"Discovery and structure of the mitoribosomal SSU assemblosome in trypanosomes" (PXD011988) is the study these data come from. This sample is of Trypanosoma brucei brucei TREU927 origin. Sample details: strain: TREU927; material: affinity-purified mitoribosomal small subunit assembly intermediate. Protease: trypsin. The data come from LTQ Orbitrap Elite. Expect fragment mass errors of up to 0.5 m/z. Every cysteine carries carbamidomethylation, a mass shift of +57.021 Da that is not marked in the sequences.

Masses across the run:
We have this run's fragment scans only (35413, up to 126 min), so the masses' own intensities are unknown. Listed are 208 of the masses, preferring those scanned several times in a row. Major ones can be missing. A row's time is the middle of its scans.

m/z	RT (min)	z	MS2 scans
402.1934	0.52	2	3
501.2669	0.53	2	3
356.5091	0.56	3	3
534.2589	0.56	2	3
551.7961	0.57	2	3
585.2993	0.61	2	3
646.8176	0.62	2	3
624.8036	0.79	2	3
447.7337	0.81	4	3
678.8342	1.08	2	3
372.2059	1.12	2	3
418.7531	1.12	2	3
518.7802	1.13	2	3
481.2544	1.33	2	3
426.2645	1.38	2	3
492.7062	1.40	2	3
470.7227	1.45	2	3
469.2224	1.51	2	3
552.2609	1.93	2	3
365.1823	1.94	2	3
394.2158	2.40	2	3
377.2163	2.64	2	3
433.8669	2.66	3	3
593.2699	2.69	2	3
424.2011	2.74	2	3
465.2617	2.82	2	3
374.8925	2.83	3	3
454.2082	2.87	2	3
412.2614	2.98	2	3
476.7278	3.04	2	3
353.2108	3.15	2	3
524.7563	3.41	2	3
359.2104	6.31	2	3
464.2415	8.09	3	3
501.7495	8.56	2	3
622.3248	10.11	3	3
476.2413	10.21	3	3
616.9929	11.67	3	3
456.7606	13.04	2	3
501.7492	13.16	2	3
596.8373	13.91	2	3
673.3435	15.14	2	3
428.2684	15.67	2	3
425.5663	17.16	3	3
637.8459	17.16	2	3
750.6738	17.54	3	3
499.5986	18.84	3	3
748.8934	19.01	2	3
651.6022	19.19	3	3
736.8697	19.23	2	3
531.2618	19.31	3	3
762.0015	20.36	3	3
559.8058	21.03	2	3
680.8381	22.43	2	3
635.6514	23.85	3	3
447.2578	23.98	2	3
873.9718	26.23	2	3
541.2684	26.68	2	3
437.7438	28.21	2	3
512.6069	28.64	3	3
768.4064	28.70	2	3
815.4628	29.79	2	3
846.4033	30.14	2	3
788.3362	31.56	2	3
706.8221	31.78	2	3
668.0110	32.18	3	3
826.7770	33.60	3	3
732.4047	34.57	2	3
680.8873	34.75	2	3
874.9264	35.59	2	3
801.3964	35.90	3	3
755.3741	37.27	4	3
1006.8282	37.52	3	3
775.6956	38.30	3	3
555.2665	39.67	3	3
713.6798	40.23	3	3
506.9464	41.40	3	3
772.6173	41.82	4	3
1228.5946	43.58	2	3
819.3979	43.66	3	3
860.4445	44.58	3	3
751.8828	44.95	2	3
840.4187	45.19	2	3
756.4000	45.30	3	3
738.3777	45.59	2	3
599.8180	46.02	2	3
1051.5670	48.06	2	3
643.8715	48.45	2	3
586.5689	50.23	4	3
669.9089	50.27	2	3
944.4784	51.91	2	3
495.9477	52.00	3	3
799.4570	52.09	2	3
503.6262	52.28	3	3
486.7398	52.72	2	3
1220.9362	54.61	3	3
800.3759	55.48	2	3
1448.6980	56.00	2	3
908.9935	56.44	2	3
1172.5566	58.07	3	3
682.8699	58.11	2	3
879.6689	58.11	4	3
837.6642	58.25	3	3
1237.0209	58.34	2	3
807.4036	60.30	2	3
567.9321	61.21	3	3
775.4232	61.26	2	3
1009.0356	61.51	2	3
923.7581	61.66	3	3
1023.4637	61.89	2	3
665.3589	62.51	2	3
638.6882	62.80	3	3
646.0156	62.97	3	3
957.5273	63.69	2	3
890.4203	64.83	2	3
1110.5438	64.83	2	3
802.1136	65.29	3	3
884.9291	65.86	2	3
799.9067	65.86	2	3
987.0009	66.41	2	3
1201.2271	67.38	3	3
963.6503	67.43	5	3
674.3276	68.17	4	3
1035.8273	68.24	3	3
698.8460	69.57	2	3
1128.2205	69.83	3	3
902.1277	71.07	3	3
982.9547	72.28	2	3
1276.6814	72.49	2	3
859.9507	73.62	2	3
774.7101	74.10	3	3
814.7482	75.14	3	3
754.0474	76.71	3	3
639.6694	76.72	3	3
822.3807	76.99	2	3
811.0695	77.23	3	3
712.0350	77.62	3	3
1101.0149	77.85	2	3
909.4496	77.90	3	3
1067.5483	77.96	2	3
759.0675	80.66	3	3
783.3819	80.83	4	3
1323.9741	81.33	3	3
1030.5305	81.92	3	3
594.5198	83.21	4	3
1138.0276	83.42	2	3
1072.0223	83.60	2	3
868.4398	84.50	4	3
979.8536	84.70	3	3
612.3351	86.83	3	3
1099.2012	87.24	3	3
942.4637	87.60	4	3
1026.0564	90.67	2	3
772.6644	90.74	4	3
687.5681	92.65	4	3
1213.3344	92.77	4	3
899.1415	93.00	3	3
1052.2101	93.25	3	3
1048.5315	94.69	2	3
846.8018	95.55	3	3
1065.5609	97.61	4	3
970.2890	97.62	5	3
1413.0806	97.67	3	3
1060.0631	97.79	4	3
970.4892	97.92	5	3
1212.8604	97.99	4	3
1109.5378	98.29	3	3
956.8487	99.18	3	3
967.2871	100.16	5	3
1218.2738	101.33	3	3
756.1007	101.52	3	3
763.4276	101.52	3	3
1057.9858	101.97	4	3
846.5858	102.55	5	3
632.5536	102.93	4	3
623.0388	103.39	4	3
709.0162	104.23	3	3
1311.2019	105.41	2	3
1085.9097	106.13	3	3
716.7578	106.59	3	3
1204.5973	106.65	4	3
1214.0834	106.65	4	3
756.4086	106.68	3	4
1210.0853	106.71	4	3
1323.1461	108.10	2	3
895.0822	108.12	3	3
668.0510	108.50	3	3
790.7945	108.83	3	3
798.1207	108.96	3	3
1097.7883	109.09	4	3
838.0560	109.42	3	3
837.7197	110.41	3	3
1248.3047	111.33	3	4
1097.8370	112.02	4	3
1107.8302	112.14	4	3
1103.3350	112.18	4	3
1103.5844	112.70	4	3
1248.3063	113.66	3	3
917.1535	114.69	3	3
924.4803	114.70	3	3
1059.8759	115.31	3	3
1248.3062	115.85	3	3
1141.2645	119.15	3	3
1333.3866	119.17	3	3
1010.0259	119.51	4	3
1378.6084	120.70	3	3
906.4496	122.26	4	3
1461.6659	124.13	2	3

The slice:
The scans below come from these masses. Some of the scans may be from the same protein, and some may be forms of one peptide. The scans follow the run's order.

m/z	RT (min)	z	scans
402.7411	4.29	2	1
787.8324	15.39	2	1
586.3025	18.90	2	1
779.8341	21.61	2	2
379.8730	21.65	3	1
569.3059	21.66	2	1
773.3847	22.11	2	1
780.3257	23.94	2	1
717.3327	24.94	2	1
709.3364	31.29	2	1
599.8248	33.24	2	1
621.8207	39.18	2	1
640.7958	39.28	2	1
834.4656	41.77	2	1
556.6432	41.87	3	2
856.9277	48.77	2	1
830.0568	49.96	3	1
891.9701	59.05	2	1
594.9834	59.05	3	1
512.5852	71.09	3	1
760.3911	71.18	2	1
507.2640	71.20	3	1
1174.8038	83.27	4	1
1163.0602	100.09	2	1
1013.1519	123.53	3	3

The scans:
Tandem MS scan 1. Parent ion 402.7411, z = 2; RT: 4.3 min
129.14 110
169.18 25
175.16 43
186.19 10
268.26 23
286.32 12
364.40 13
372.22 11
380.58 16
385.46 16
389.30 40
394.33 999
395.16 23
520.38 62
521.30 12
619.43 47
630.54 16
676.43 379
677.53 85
Peak identities:
- y1, 175.16
- y3, 389.30
- y4, 520.38
- y5, 619.43
- y6, 676.43
- b2, 186.19
- b2-NH3, 169.18
- b3-NH3, 268.26
- y4 13C, 521.30
- y6 13C, 677.53
What it could be: {"KGVMTIR": "99%"}
Source protein: Uncharacterized protein (Tb11.02.1110, Q386E8)

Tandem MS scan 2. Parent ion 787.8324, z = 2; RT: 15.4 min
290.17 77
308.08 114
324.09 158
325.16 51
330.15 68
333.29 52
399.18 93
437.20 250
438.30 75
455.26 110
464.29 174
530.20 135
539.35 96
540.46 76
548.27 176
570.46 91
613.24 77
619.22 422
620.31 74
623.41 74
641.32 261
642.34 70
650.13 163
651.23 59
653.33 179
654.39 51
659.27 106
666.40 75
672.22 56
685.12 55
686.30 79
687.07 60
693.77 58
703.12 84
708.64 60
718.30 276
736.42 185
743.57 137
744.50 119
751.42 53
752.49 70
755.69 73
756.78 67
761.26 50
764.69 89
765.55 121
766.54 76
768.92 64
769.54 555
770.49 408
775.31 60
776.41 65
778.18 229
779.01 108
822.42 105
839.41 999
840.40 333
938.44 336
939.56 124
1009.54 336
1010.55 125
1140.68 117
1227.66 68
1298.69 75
Peak identities:
- y4, 539.35
- y5, 653.33
- y7, 839.41
- y8, 938.44
- y9, 1009.54
- y10, 1140.68
- y11, 1227.66
- y12, 1298.69
- y12^2+, 650.13
- b7, 736.42
- y7-NH3, 822.42
- b3-H2O, 330.15
- b5-H2O, 548.27
- b6-H2O, 619.22
- b7-H2O, 718.30
- b8-H2O, 775.31
- y5 13C, 654.39
- y7 13C, 840.40
- y8 13C, 939.56
- y9 13C, 1010.55
What it could be: {"EM[Oxidation]ASMAVGENSNYR": "98%"}
Source protein: Uncharacterized protein (Tb11.02.1110, Q386E8)

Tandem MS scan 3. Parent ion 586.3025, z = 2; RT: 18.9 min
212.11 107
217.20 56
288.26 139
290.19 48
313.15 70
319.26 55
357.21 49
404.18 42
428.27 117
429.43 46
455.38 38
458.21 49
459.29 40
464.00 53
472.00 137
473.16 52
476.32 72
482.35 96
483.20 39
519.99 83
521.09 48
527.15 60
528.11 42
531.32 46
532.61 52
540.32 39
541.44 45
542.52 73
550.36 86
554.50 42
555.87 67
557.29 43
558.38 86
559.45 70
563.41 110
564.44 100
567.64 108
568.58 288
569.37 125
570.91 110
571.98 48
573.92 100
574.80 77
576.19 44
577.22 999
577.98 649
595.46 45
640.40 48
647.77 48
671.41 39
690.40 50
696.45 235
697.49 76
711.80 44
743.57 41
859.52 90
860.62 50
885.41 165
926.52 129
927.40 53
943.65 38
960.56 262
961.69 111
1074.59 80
Peak identities:
- y3, 319.26
- y4, 482.35
- y5, 595.46
- y6, 696.45
- y7, 859.52
- y8, 960.56
- y9, 1074.59
- b2, 212.11
- b3, 313.15
- b4, 476.32
- b6, 690.40
- y8-H2O^2+, 472.00
- b4-H2O, 458.21
- y4 13C, 483.20
- y6 13C, 697.49
- y7 13C, 860.62
- y8 13C, 961.69
What it could be: {"PNTYTLYATK": "99%"}
Source protein: Uncharacterized protein (Tb11.02.1110, Q386E8)

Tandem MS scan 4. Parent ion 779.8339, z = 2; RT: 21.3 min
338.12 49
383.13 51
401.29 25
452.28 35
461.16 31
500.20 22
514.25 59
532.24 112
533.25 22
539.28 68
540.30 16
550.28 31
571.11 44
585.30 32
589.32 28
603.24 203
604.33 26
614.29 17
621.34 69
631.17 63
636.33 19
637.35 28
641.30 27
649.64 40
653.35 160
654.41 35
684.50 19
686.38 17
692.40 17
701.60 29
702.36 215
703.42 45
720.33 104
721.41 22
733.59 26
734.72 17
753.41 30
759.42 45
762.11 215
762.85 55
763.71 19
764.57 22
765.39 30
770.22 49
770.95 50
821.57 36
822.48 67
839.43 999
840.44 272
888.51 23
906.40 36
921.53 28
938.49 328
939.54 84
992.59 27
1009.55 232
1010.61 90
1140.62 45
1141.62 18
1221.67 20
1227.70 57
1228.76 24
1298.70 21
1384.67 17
Relative to scan 2, the neutral mass is about 16.00 Da lighter. Shared peaks include scan 2's y4, y5, y7, y8, y9, y10, y11 and y12. Shifted by that mass: scan 2's b7 to 720.33.
Peak identities:
- y2, 338.12
- y3, 452.28
- y4, 539.28
- y5, 653.35
- y7, 839.43
- y8, 938.49
- y9, 1009.55
- y10, 1140.62
- y11, 1227.70
- y12, 1298.70
- b5, 550.28
- b6, 621.34
- b7, 720.33
- b9, 906.40
- b13, 1384.67
- y5-NH3, 636.33
- y6-NH3, 765.39
- y7-NH3, 822.48
- y8-NH3, 921.53
- b4-H2O, 401.29
- b5-H2O, 532.24
- b6-H2O, 603.24
- b7-H2O, 702.36
- b8-H2O, 759.42
- b9-H2O, 888.51
- precursor-H2O^2+, 770.95
- y4 13C, 540.30
- b6-H2O 13C, 604.33
- y5 13C, 654.41
- b7-H2O 13C, 703.42
- b7 13C, 721.41
- y7 13C, 840.44
- y8 13C, 939.54
- y9 13C, 1010.61
- y10 13C, 1141.62
- y11 13C, 1228.76
What it could be: {"EMASMAVGENSNYR": "99%"}
Source protein: Uncharacterized protein (Tb11.02.1110, Q386E8)

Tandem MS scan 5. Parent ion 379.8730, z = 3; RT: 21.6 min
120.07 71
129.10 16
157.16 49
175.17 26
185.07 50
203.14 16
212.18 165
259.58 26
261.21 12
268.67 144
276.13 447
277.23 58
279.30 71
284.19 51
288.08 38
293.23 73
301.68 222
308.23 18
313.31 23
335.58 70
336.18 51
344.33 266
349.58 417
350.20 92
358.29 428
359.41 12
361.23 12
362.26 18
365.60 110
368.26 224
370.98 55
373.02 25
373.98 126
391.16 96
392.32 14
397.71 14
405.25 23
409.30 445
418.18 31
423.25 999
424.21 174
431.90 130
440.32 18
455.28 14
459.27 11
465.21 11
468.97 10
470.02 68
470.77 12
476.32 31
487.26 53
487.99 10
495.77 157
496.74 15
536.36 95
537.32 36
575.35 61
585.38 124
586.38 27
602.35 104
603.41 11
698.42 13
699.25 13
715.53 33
Peak identities:
- y1, 175.17
- y3, 423.25
- y3^2+, 212.18
- y4, 536.36
- y4^2+, 268.67
- y8^2+, 495.77
- b3, 391.16
- b5, 602.35
- b5^2+, 301.68
- b6^2+, 358.29
- y1-H2O, 157.16
- y3-H2O, 405.25
- y2 or b2, 276.13
- y7^2+ or b7^2+, 431.90
- b3 13C, 392.32
- y3 13C, 424.21
- y4 13C, 537.32
- b5 13C, 603.41
What it could be: {"FKDPNLFTR": "99%"}
Source protein: Uncharacterized protein (Tb11.02.1110, Q386E8)

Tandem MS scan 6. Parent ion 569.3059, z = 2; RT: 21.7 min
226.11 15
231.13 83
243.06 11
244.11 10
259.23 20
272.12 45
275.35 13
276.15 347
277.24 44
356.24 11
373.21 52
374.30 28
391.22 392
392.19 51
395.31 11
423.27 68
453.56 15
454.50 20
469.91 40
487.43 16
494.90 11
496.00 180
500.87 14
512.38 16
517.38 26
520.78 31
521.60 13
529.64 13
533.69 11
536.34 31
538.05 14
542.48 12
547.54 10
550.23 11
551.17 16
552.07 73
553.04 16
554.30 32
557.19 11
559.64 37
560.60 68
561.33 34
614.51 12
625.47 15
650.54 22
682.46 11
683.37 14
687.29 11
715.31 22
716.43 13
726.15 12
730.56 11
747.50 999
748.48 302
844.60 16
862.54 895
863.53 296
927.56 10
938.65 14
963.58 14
Same neutral mass as scan 5, in a different charge state and at about the same time. Shared peaks include scan 5's b3, y3, y4 and y8^2+.
Peak identities:
- y3, 423.27
- y4, 536.34
- y5, 650.54
- y6, 747.50
- y7, 862.54
- y8^2+, 496.00
- b3, 391.22
- b6, 715.31
- b3-H2O, 373.21
- y2 or b2, 276.15
- b3 13C, 392.19
- b6 13C, 716.43
- y6 13C, 748.48
- y7 13C, 863.53
What it could be: {"FKDPNLFTR": "99%"}
Source protein: Uncharacterized protein (Tb11.02.1110, Q386E8)

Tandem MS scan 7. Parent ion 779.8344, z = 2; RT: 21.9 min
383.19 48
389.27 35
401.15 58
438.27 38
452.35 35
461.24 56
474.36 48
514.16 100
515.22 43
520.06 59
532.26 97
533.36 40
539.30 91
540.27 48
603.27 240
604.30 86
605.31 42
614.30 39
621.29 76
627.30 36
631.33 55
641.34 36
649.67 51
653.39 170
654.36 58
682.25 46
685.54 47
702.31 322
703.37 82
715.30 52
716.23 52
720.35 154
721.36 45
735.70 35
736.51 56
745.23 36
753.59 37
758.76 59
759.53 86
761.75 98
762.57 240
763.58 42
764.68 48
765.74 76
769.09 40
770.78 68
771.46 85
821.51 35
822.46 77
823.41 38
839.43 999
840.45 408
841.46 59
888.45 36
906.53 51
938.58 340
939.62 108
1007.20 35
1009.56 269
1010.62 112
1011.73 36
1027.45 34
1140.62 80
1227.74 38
The same precursor as scan 4. The peaks in common include scan 4's y3, y4, y5, y7, y8, y9, y10 and y11.
Peak identities:
- y3, 452.35
- y4, 539.30
- y5, 653.39
- y7, 839.43
- y8, 938.58
- y9, 1009.56
- y10, 1140.62
- y11, 1227.74
- y11^2+, 614.30
- b6, 621.29
- b7, 720.35
- b9, 906.53
- y7-H2O, 821.51
- y7-NH3, 822.46
- b4-H2O, 401.15
- b5-H2O, 532.26
- b6-H2O, 603.27
- b7-H2O, 702.31
- b8-H2O, 759.53
- b9-H2O, 888.45
- b5-H2O 13C, 533.36
- b6-H2O 13C, 604.30
- y5 13C, 654.36
- b7-H2O 13C, 703.37
- b7 13C, 721.36
- y7-NH3 13C, 823.41
- y7 13C, 840.45
- y8 13C, 939.62
- y9 13C, 1010.62
What it could be: {"EMASMAVGENSNYR": "99%"}
Source protein: Uncharacterized protein (Tb11.02.1110, Q386E8)

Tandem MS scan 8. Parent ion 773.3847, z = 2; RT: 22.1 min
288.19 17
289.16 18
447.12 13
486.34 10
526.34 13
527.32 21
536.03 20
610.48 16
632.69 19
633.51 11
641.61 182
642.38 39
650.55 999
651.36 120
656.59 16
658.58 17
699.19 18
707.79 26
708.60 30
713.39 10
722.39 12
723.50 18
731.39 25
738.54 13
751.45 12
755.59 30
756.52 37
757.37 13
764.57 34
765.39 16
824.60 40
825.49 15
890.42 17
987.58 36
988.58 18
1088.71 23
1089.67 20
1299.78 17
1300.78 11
Peak identities:
- y7, 824.60
- y8, 987.58
- y9, 1088.71
- y11^2+, 650.55
- y12^2+, 707.79
- b6, 722.39
- y9-H2O^2+, 536.03
- y11-H2O^2+, 641.61
- precursor-H2O^2+, 764.57
- y7 13C, 825.49
- y8 13C, 988.58
- y9 13C, 1089.67
What it could be: {"MDPNTYTLYATKK": "99%"}
Source protein: Uncharacterized protein (Tb11.02.1110, Q386E8)

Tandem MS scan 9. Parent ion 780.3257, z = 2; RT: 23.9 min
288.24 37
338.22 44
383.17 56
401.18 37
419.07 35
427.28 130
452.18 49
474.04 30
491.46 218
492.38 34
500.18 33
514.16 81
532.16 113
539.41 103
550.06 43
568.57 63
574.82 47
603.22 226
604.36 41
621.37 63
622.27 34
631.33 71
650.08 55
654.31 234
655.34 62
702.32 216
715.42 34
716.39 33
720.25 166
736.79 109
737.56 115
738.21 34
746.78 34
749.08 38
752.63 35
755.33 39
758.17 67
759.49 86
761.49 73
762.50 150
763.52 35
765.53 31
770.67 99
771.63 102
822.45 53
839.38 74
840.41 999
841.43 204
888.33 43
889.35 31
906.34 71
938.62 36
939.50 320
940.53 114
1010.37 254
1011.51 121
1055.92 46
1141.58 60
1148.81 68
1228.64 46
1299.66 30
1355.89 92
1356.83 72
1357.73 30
Relative to scan 7, this peptide measures about 0.98 Da heavier. Shared peaks include that scan's b6, b7, b9, y3 and y4.
Peak identities:
- y2, 338.22
- y3, 452.18
- y4, 539.41
- y5, 654.31
- y7, 840.41
- y8, 939.50
- y9, 1010.37
- y10, 1141.58
- y11, 1228.64
- y12, 1299.66
- b4, 419.07
- b5, 550.06
- b6, 621.37
- b7, 720.25
- b9, 906.34
- y7-H2O, 822.45
- b4-H2O, 401.18
- b5-H2O, 532.16
- b6-H2O, 603.22
- b7-H2O, 702.32
- b8-H2O, 759.49
- b9-H2O, 888.33
- precursor-H2O^2+, 771.63
- b6-H2O 13C, 604.36
- b6 13C, 622.27
- y5 13C, 655.34
- y7 13C, 841.43
- b9-H2O 13C, 889.35
- y8 13C, 940.53
- y9 13C, 1011.51
What it could be: {"EMASMAVGEN[Deamidated]SNYR": "90%", "EMASMAVGENSN[Deamidated]YR": "5%"}
Same sequence; the site is what is uncertain.
Source protein: Uncharacterized protein (Tb11.02.1110, Q386E8)

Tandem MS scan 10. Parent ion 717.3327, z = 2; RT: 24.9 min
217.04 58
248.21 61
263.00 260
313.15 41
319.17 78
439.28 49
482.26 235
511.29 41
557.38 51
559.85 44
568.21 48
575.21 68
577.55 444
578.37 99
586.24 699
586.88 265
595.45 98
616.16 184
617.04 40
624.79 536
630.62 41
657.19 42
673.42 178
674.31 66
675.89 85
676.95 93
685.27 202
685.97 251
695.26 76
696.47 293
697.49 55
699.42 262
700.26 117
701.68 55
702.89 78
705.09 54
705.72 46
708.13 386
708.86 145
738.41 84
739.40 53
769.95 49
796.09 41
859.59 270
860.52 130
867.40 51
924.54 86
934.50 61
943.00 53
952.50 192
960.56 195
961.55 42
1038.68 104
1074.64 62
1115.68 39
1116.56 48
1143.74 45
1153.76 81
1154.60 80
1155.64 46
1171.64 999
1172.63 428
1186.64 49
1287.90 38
Compared with scan 3, the neutral mass is about 262.06 Da heavier. Recurring here: that scan's y3, y4, y5, y6, y7, y8 and y9. Shifted by that mass: that scan's b3 to 575.21 (b5 here), b4 to 738.41 (b6 here), b6 to 952.50 (b8 here).
Peak identities:
- y2, 248.21
- y3, 319.17
- y4, 482.26
- y5, 595.45
- y6, 696.47
- y7, 859.59
- y8, 960.56
- y9, 1074.64
- y10, 1171.64
- y10^2+, 586.24
- b2, 263.00
- b5, 575.21
- b6, 738.41
- b8, 952.50
- b9, 1115.68
- b10, 1186.64
- y10-H2O^2+, 577.55
- b5-H2O, 557.38
- b8-H2O, 934.50
- precursor-H2O^2+, 708.13
- y6 13C, 697.49
- y7 13C, 860.52
- y8 13C, 961.55
- y10 13C, 1172.63
What it could be: {"M[Oxidation]DPNTYTLYATK": "99%"}
Source protein: Uncharacterized protein (Tb11.02.1110, Q386E8)

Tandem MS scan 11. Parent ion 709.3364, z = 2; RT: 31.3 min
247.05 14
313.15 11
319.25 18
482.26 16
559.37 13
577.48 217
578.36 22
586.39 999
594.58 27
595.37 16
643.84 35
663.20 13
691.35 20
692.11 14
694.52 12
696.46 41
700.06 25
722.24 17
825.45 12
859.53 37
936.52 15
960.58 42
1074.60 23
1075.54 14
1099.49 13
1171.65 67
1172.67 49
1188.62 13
Against scan 10, the neutral mass is about 15.99 Da lighter. Shared peaks include scan 10's y3, y4, y6, y7, y8, y9, y10 and y10^2+. Shifted by that mass: scan 10's b9 to 1099.49.
Peak identities:
- y3, 319.25
- y4, 482.26
- y6, 696.46
- y7, 859.53
- y8, 960.58
- y9, 1074.60
- y10, 1171.65
- y10^2+, 586.39
- y11^2+, 643.84
- b9, 1099.49
- y5-H2O or y10-H2O^2+, 577.48
- y9 13C, 1075.54
- y10 13C, 1172.67
What it could be: {"MDPNTYTLYATK": "99%"}
Source protein: Uncharacterized protein (Tb11.02.1110, Q386E8)

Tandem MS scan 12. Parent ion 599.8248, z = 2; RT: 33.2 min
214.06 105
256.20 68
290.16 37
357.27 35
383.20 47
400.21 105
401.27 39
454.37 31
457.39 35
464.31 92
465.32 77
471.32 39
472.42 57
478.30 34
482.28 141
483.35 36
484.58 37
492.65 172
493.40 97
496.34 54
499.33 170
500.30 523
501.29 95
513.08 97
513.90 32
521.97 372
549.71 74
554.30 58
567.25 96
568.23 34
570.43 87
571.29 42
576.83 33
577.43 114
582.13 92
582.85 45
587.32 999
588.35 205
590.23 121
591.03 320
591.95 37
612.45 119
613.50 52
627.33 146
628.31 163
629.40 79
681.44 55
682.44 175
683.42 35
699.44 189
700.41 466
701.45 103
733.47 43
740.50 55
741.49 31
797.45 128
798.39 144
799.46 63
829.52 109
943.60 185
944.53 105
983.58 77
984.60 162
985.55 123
Peak identities:
- y2, 290.16
- y4, 500.30
- y5, 587.32
- y6, 700.41
- y7, 829.52
- y8, 943.60
- y8^2+, 472.42
- y9^2+, 521.97
- b3, 256.20
- b5, 499.33
- b6, 612.45
- b7, 699.44
- b5-NH3, 482.28
- b7-H2O, 681.44
- a5, 471.32
- b7-NH3 or y6-H2O, 682.44
- precursor-H2O^2+, 591.03
- y4 13C, 501.29
- y5 13C, 588.35
- b6 13C, 613.50
- y6 13C, 701.45
- y8 13C, 944.53
What it could be: {"GVVNELSPLDR": "99%"}
Source protein: Uncharacterized protein (Tb11.02.1110, Q386E8)

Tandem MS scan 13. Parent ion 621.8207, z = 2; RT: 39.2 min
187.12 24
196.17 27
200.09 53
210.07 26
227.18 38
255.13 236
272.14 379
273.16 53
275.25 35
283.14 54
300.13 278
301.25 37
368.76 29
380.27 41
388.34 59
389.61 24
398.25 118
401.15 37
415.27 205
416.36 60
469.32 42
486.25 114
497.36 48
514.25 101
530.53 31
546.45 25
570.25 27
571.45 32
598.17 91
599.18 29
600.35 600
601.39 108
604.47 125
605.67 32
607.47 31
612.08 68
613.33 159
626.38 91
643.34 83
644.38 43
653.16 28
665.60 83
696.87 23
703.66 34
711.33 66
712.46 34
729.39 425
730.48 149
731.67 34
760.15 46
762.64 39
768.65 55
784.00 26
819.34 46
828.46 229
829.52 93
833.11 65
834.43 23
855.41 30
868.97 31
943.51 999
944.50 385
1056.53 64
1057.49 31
Peak identities:
- y2, 275.25
- y3, 388.34
- y5, 600.35
- y6, 729.39
- y7, 828.46
- y8, 943.51
- y9, 1056.53
- b2, 300.13
- b3, 415.27
- b4, 514.25
- b5, 643.34
- b7, 855.41
- y6-H2O, 711.33
- a2, 272.14
- a4 or y4-NH3, 486.25
- b3 13C, 416.36
- y5 13C, 601.39
- b5 13C, 644.38
- y6 13C, 730.48
- y7 13C, 829.52
- y8 13C, 944.50
- y9 13C, 1057.49
What it could be: {"WLDVEPDIQK": "99%"}
Source protein: Uncharacterized protein (Tb11.02.1110, Q386E8)

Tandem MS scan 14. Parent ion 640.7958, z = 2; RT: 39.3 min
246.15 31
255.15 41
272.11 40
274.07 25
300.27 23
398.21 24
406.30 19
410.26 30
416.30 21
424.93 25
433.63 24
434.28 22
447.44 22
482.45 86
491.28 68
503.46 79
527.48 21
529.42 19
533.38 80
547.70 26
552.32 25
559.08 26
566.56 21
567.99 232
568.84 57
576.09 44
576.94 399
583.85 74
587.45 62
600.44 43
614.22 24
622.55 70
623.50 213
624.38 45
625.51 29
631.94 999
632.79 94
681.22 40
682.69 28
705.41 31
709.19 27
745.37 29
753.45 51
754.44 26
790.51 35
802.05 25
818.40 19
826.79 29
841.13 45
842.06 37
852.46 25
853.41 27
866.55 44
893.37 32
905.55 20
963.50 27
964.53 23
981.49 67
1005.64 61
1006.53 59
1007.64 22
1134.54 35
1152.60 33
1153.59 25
Against scan 13, the neutral mass is about 37.95 Da heavier. The peaks in common include scan 13's b2 and y5. Shifted by that mass: that scan's b7 to 893.37, y7 to 866.55, y8 to 981.49.
Peak identities:
- y4, 503.46
- y5, 600.44
- y7, 866.55
- y8, 981.49
- y8^2+, 491.28
- b2, 300.27
- b7, 893.37
- b8, 1006.53
- b9, 1134.54
- y8-H2O, 963.50
- y8-H2O^2+, 482.45
- precursor-H2O^2+, 631.94
- b8 13C, 1007.64
What it could be: {"WLDVEPDIQK + a calcium ion in place of two protons (+37.947 Da) (site open)": "90%"}
Source protein: Uncharacterized protein (Tb11.02.1110, Q386E8)

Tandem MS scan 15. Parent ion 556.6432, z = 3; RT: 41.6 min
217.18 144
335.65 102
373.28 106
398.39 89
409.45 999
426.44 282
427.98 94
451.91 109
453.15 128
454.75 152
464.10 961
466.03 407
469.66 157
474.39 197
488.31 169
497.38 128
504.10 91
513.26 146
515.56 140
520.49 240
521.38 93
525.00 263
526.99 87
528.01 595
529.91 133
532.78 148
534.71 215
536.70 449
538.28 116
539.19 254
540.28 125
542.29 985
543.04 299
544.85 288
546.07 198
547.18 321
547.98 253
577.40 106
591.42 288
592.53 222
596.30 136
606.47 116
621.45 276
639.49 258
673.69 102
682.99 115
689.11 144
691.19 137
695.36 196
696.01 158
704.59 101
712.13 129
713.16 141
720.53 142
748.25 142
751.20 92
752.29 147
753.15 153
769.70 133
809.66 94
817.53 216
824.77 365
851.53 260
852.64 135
Peak identities:
- y4, 520.49
- y5, 621.45
- y6, 720.53
- y7, 817.53
- y7^2+, 409.45
- y9^2+, 488.31
- y10^2+, 536.70
- y13^2+, 704.59
- b3, 398.39
- b4, 497.38
- b5, 596.30
- b8, 851.53
- b8^2+, 426.44
- y10-H2O^2+, 528.01
- b9-H2O^2+, 466.03
- y4 13C, 521.38
- b8 13C, 852.64
What it could be: {"LFHVVPGTPVTPFEK": "99%"}
Source protein: Uncharacterized protein (Tb11.02.1110, Q386E8)

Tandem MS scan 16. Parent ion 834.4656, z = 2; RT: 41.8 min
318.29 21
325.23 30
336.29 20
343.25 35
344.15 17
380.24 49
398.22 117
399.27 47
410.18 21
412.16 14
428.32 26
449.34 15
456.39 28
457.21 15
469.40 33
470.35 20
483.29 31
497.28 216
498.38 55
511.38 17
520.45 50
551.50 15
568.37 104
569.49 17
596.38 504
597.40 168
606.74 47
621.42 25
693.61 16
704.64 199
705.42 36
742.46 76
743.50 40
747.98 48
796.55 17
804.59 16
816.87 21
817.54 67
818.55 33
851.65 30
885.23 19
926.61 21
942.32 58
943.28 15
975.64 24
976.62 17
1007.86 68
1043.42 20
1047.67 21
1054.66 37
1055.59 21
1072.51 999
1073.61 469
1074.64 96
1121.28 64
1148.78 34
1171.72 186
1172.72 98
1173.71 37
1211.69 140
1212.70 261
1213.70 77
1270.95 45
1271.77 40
The same neutral mass as scan 15, at another charge and at about the same time. Recurring here: that scan's b3, b4, b5, b8, y4, y5, y7 and y13^2+.
Peak identities:
- y4, 520.45
- y5, 621.42
- y7, 817.54
- y9, 975.64
- y10, 1072.51
- y11, 1171.72
- y13^2+, 704.64
- b3, 398.22
- b4, 497.28
- b5, 596.38
- b8, 851.65
- b10, 1047.67
- b11, 1148.78
- y10-H2O, 1054.66
- b3-H2O, 380.24
- a4, 469.40
- a5, 568.37
- b4 13C, 498.38
- b5 13C, 597.40
- y7 13C, 818.55
- y9 13C, 976.62
- y10 13C, 1073.61
- y11 13C, 1172.72
What it could be: {"LFHVVPGTPVTPFEK": "90%"}
Source protein: Uncharacterized protein (Tb11.02.1110, Q386E8)

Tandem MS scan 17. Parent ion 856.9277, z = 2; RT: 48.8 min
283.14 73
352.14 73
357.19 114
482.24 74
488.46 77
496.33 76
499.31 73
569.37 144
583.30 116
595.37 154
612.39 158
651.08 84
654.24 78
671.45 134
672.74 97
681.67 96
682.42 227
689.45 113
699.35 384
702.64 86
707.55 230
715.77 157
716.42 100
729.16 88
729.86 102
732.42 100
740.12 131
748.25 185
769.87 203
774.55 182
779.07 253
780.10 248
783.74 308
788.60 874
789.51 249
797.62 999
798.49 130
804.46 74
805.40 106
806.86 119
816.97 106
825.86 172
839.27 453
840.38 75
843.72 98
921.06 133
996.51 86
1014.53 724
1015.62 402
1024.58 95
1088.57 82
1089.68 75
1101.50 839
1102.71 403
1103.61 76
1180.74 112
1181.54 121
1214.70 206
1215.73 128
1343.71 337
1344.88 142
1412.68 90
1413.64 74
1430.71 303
Relative to scan 12, this peptide measures about 514.21 Da heavier. The peaks in common include that scan's b5, b6 and b7. Moved by the same mass: scan 12's y2 to 804.46 (y6 here), y4 to 1014.53 (y8 here), y5 to 1101.50 (y9 here), y6 to 1214.70 (y10 here), y7 to 1343.71 (y11 here).
Peak identities:
- y2, 283.14
- y5, 689.45
- y6, 804.46
- y8, 1014.53
- y9, 1101.50
- y10, 1214.70
- y11, 1343.71
- y13^2+, 779.07
- b5, 499.31
- b6, 612.39
- b7, 699.35
- b10, 1024.58
- b11, 1180.74
- b13, 1430.71
- b14^2+, 797.62
- b5-NH3, 482.24
- b6-NH3, 595.37
- b7-NH3, 682.42
- b13-H2O, 1412.68
- y8-H2O or a10, 996.51
- y8 13C, 1015.62
- y10 13C, 1215.73
- y11 13C, 1344.88
What it could be: {"GVVNELSPLDRYSYT": "99%"}
Source protein: Uncharacterized protein (Tb11.02.1110, Q386E8)

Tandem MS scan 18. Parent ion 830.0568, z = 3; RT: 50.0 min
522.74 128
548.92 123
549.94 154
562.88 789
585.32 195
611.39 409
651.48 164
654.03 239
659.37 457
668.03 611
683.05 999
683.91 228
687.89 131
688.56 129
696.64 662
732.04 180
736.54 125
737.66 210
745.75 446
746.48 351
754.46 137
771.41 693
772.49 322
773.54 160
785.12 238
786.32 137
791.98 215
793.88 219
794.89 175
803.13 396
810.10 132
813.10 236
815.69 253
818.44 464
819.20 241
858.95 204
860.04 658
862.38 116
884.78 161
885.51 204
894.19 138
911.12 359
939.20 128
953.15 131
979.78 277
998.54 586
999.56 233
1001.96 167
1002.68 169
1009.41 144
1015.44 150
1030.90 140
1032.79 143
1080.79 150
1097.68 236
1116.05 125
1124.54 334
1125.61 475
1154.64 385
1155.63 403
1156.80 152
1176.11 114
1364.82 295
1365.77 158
Peak identities: none made
What it could be: none found

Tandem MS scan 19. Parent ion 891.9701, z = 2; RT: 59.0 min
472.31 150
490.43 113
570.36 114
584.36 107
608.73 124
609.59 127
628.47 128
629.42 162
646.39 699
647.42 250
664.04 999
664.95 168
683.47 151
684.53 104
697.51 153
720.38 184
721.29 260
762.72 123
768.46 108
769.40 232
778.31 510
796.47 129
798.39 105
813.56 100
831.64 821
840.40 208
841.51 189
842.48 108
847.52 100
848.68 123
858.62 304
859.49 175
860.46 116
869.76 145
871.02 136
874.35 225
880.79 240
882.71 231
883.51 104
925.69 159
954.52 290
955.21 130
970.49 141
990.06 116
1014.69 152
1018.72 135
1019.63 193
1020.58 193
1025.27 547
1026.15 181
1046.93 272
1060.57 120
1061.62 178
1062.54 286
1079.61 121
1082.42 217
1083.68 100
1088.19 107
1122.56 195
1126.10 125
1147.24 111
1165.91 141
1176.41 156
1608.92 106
Peak identities:
- y4, 646.39
- y6, 858.62
- y10^2+, 664.04
- y12^2+, 778.31
- b5, 570.36
- b6, 683.47
- b7, 796.47
- b8, 925.69
- b13, 1608.92
- y6-H2O, 840.40
- y4 13C, 647.42
- y6 13C, 859.49
What it could be: {"VELDLLLEPDWRER": "99%"}
Source protein: Uncharacterized protein (Tb11.02.1110, Q386E8)

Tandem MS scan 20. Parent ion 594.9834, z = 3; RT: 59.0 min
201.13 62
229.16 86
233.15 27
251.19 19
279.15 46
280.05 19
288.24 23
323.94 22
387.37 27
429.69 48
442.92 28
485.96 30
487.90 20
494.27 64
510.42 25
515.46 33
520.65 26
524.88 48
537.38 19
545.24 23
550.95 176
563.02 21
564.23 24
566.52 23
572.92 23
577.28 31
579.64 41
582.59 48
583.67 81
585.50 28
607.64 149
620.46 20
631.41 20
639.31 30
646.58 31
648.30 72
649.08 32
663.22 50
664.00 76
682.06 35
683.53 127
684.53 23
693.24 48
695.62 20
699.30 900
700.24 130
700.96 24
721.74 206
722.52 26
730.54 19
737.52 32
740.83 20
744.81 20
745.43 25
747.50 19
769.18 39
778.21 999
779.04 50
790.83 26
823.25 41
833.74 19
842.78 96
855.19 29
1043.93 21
Same neutral mass as scan 19, in a different charge state and at about the same time. Recurring here: that scan's b6, y10^2+ and y12^2+.
Peak identities:
- y7^2+, 494.27
- y8^2+, 550.95
- y9^2+, 607.64
- y10^2+, 664.00
- y11^2+, 721.74
- y12^2+, 778.21
- y13^2+, 842.78
- b2, 229.16
- b6, 683.53
- a2, 201.13
- b6 13C, 684.53
What it could be: {"VELDLLLEPDWRER": "99%"}
Source protein: Uncharacterized protein (Tb11.02.1110, Q386E8)

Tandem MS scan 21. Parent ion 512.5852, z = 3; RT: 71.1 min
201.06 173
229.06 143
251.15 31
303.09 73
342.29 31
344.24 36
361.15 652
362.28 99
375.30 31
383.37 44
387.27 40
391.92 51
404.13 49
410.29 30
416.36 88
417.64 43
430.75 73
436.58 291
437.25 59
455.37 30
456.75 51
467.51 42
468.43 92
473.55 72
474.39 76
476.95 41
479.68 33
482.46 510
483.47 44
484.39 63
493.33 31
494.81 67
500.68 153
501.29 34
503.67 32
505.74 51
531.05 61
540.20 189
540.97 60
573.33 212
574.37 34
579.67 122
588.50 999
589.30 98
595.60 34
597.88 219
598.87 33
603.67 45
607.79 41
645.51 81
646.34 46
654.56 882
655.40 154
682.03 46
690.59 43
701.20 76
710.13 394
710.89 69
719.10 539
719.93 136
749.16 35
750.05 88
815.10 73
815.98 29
Against scan 20, the neutral mass is about 247.19 Da lighter. Recurring here: that scan's b2. Moved by the same mass, divided by the ion's charge: that scan's y11^2+ to 597.88 (y9^2+ here), y12^2+ to 654.56 (y10^2+ here), y13^2+ to 719.10 (y11^2+ here).
Peak identities:
- y2, 361.15
- y4, 573.33
- y9^2+, 597.88
- y10^2+, 654.56
- y11^2+, 719.10
- b2, 229.06
- b3, 342.29
- b8^2+, 482.46
- b10^2+, 588.50
- y10-H2O^2+, 645.51
- a2, 201.06
- y2 13C, 362.28
- y4 13C, 574.37
What it could be: {"VELDLLLEPDWR with a calcium ion in place of two protons (+37.947 Da); the site is not settled": "90%"}
Source protein: Uncharacterized protein (Tb11.02.1110, Q386E8)

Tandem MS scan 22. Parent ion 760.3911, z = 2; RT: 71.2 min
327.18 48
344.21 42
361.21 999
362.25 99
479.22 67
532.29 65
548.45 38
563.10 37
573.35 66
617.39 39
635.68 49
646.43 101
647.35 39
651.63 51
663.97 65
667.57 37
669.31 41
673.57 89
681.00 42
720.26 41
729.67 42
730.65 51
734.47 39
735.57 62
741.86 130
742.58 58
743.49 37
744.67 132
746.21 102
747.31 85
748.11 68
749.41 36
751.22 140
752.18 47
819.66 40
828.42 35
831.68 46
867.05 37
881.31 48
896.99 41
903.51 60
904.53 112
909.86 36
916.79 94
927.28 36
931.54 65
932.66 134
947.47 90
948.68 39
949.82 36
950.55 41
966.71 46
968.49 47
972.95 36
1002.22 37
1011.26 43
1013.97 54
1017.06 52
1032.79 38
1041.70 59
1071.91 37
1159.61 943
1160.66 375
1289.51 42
Peak identities: none made
What it could be: unassigned

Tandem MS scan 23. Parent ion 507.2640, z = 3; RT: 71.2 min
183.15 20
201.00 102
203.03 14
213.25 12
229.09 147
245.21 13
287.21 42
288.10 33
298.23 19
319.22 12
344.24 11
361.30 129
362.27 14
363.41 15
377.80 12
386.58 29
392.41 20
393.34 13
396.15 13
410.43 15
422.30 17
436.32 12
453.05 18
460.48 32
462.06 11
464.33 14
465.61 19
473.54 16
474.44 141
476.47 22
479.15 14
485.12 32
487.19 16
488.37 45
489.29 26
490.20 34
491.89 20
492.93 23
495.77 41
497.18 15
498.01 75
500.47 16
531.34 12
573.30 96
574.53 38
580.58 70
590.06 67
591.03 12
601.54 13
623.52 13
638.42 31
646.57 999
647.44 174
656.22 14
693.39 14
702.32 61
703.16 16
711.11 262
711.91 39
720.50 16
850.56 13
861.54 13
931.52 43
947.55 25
Peak identities: none made
What it could be: unassigned

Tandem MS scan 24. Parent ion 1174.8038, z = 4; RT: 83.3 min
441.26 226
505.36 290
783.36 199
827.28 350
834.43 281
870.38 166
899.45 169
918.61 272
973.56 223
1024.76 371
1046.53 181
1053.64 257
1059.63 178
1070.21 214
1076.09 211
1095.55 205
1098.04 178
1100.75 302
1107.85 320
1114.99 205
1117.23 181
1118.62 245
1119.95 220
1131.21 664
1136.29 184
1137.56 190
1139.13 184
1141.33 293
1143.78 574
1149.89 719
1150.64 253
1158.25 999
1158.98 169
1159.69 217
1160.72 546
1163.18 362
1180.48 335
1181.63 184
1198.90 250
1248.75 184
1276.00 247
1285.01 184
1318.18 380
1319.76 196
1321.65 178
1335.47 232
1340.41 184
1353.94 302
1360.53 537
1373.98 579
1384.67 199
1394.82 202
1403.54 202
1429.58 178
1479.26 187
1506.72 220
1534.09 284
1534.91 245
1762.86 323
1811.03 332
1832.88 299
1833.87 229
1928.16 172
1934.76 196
Peak identities: none made
What it could be: not identified

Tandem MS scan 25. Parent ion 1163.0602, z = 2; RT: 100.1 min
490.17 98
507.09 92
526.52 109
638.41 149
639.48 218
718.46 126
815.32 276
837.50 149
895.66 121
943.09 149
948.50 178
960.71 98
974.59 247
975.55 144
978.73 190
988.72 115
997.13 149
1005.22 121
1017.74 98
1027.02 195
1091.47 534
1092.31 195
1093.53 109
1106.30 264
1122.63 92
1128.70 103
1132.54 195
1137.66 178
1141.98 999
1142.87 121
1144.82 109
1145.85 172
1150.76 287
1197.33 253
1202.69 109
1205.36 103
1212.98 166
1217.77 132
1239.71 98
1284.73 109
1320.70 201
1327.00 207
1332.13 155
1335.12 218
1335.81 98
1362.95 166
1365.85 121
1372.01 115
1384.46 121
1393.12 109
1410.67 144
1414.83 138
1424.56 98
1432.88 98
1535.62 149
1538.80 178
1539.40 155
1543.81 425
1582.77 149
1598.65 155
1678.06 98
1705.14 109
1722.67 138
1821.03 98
Peak identities: none made
What it could be: no peptide assigned

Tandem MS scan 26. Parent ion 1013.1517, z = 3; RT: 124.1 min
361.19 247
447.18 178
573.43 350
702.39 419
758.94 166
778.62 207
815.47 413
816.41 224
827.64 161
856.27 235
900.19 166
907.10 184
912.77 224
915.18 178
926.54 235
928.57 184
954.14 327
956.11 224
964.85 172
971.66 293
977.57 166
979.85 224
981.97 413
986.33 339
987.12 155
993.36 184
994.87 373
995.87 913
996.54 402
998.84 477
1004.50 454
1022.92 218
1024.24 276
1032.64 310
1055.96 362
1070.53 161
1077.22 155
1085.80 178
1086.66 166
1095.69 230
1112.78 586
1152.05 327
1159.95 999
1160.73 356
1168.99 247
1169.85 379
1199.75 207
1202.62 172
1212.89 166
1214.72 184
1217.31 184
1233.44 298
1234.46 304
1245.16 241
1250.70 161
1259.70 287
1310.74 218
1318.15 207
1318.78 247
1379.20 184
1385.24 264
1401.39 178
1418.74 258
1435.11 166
Compared with scan 21, this peptide measures about 1501.70 Da heavier. Shared peaks include scan 21's y2 and y4. Shifted by that mass, divided by the ion's charge: that scan's b8^2+ to 1233.44 (b22^2+ here).
Peak identities:
- y2, 361.19
- y4, 573.43
- y5, 702.39
- y6, 815.47
- y7, 928.57
- y13^2+, 827.64
- y19^2+, 1159.95
- b18^2+, 998.84
- b19^2+, 1055.96
- b21^2+, 1168.99
- b22^2+, 1233.44
- y14-H2O^2+, 900.19
- y6 13C, 816.41
What it could be: {"EMASMAVGENSNYRVELDLLLEPDWR": "70%"}
Source protein: Uncharacterized protein (Tb11.02.1110, Q386E8), if the peptide is right

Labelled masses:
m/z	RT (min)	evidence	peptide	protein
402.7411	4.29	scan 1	KGVMTIR	Uncharacterized protein (Q386E8)
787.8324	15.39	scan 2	EM[Oxidation]ASMAVGENSNYR	Uncharacterized protein (Q386E8)
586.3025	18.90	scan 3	PNTYTLYATK	Uncharacterized protein (Q386E8)
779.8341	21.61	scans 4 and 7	EMASMAVGENSNYR	Uncharacterized protein (Q386E8)
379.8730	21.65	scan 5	FKDPNLFTR	Uncharacterized protein (Q386E8)
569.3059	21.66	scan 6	FKDPNLFTR	Uncharacterized protein (Q386E8)
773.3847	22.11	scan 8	MDPNTYTLYATKK	Uncharacterized protein (Q386E8)
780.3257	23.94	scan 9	EMASMAVGEN[Deamidated]SNYR (site uncertain)	Uncharacterized protein (Q386E8)
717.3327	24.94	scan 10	M[Oxidation]DPNTYTLYATK	Uncharacterized protein (Q386E8)
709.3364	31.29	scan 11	MDPNTYTLYATK	Uncharacterized protein (Q386E8)
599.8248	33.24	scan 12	GVVNELSPLDR	Uncharacterized protein (Q386E8)
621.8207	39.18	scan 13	WLDVEPDIQK	Uncharacterized protein (Q386E8)
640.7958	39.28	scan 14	WLDVEPDIQK, carrying a calcium ion in place of two protons (+37.947 Da) at an undetermined site	Uncharacterized protein (Q386E8)
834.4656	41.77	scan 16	LFHVVPGTPVTPFEK	Uncharacterized protein (Q386E8)
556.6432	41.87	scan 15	LFHVVPGTPVTPFEK	Uncharacterized protein (Q386E8)
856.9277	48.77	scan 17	GVVNELSPLDRYSYT	Uncharacterized protein (Q386E8)
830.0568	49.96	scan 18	not assigned	-
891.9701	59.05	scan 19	VELDLLLEPDWRER	Uncharacterized protein (Q386E8)
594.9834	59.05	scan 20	VELDLLLEPDWRER	Uncharacterized protein (Q386E8)
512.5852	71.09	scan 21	VELDLLLEPDWR and a calcium ion in place of two protons (+37.947 Da), position not fixed by the fragments	Uncharacterized protein (Q386E8)
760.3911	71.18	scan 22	not assigned	-
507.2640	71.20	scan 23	not assigned	-
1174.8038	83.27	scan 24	not assigned	-
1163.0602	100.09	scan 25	not assigned	-
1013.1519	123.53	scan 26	EMASMAVGENSNYRVELDLLLEPDWR (uncertain)	Uncharacterized protein (Q386E8), if the peptide is right

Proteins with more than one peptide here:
- Scans 1, 2, 3, 4, 5, 6, 7, 8, 9, 10, 11, 12, 13, 14, 15, 16, 17, 19, 20 and 21: 12 peptides of Uncharacterized protein (Tb11.02.1110, Q386E8). These scans cover residues 31-45, 72-90, 100-109, 124-151 and 162-185 of its 185 residues. Scan 26 may belong here too.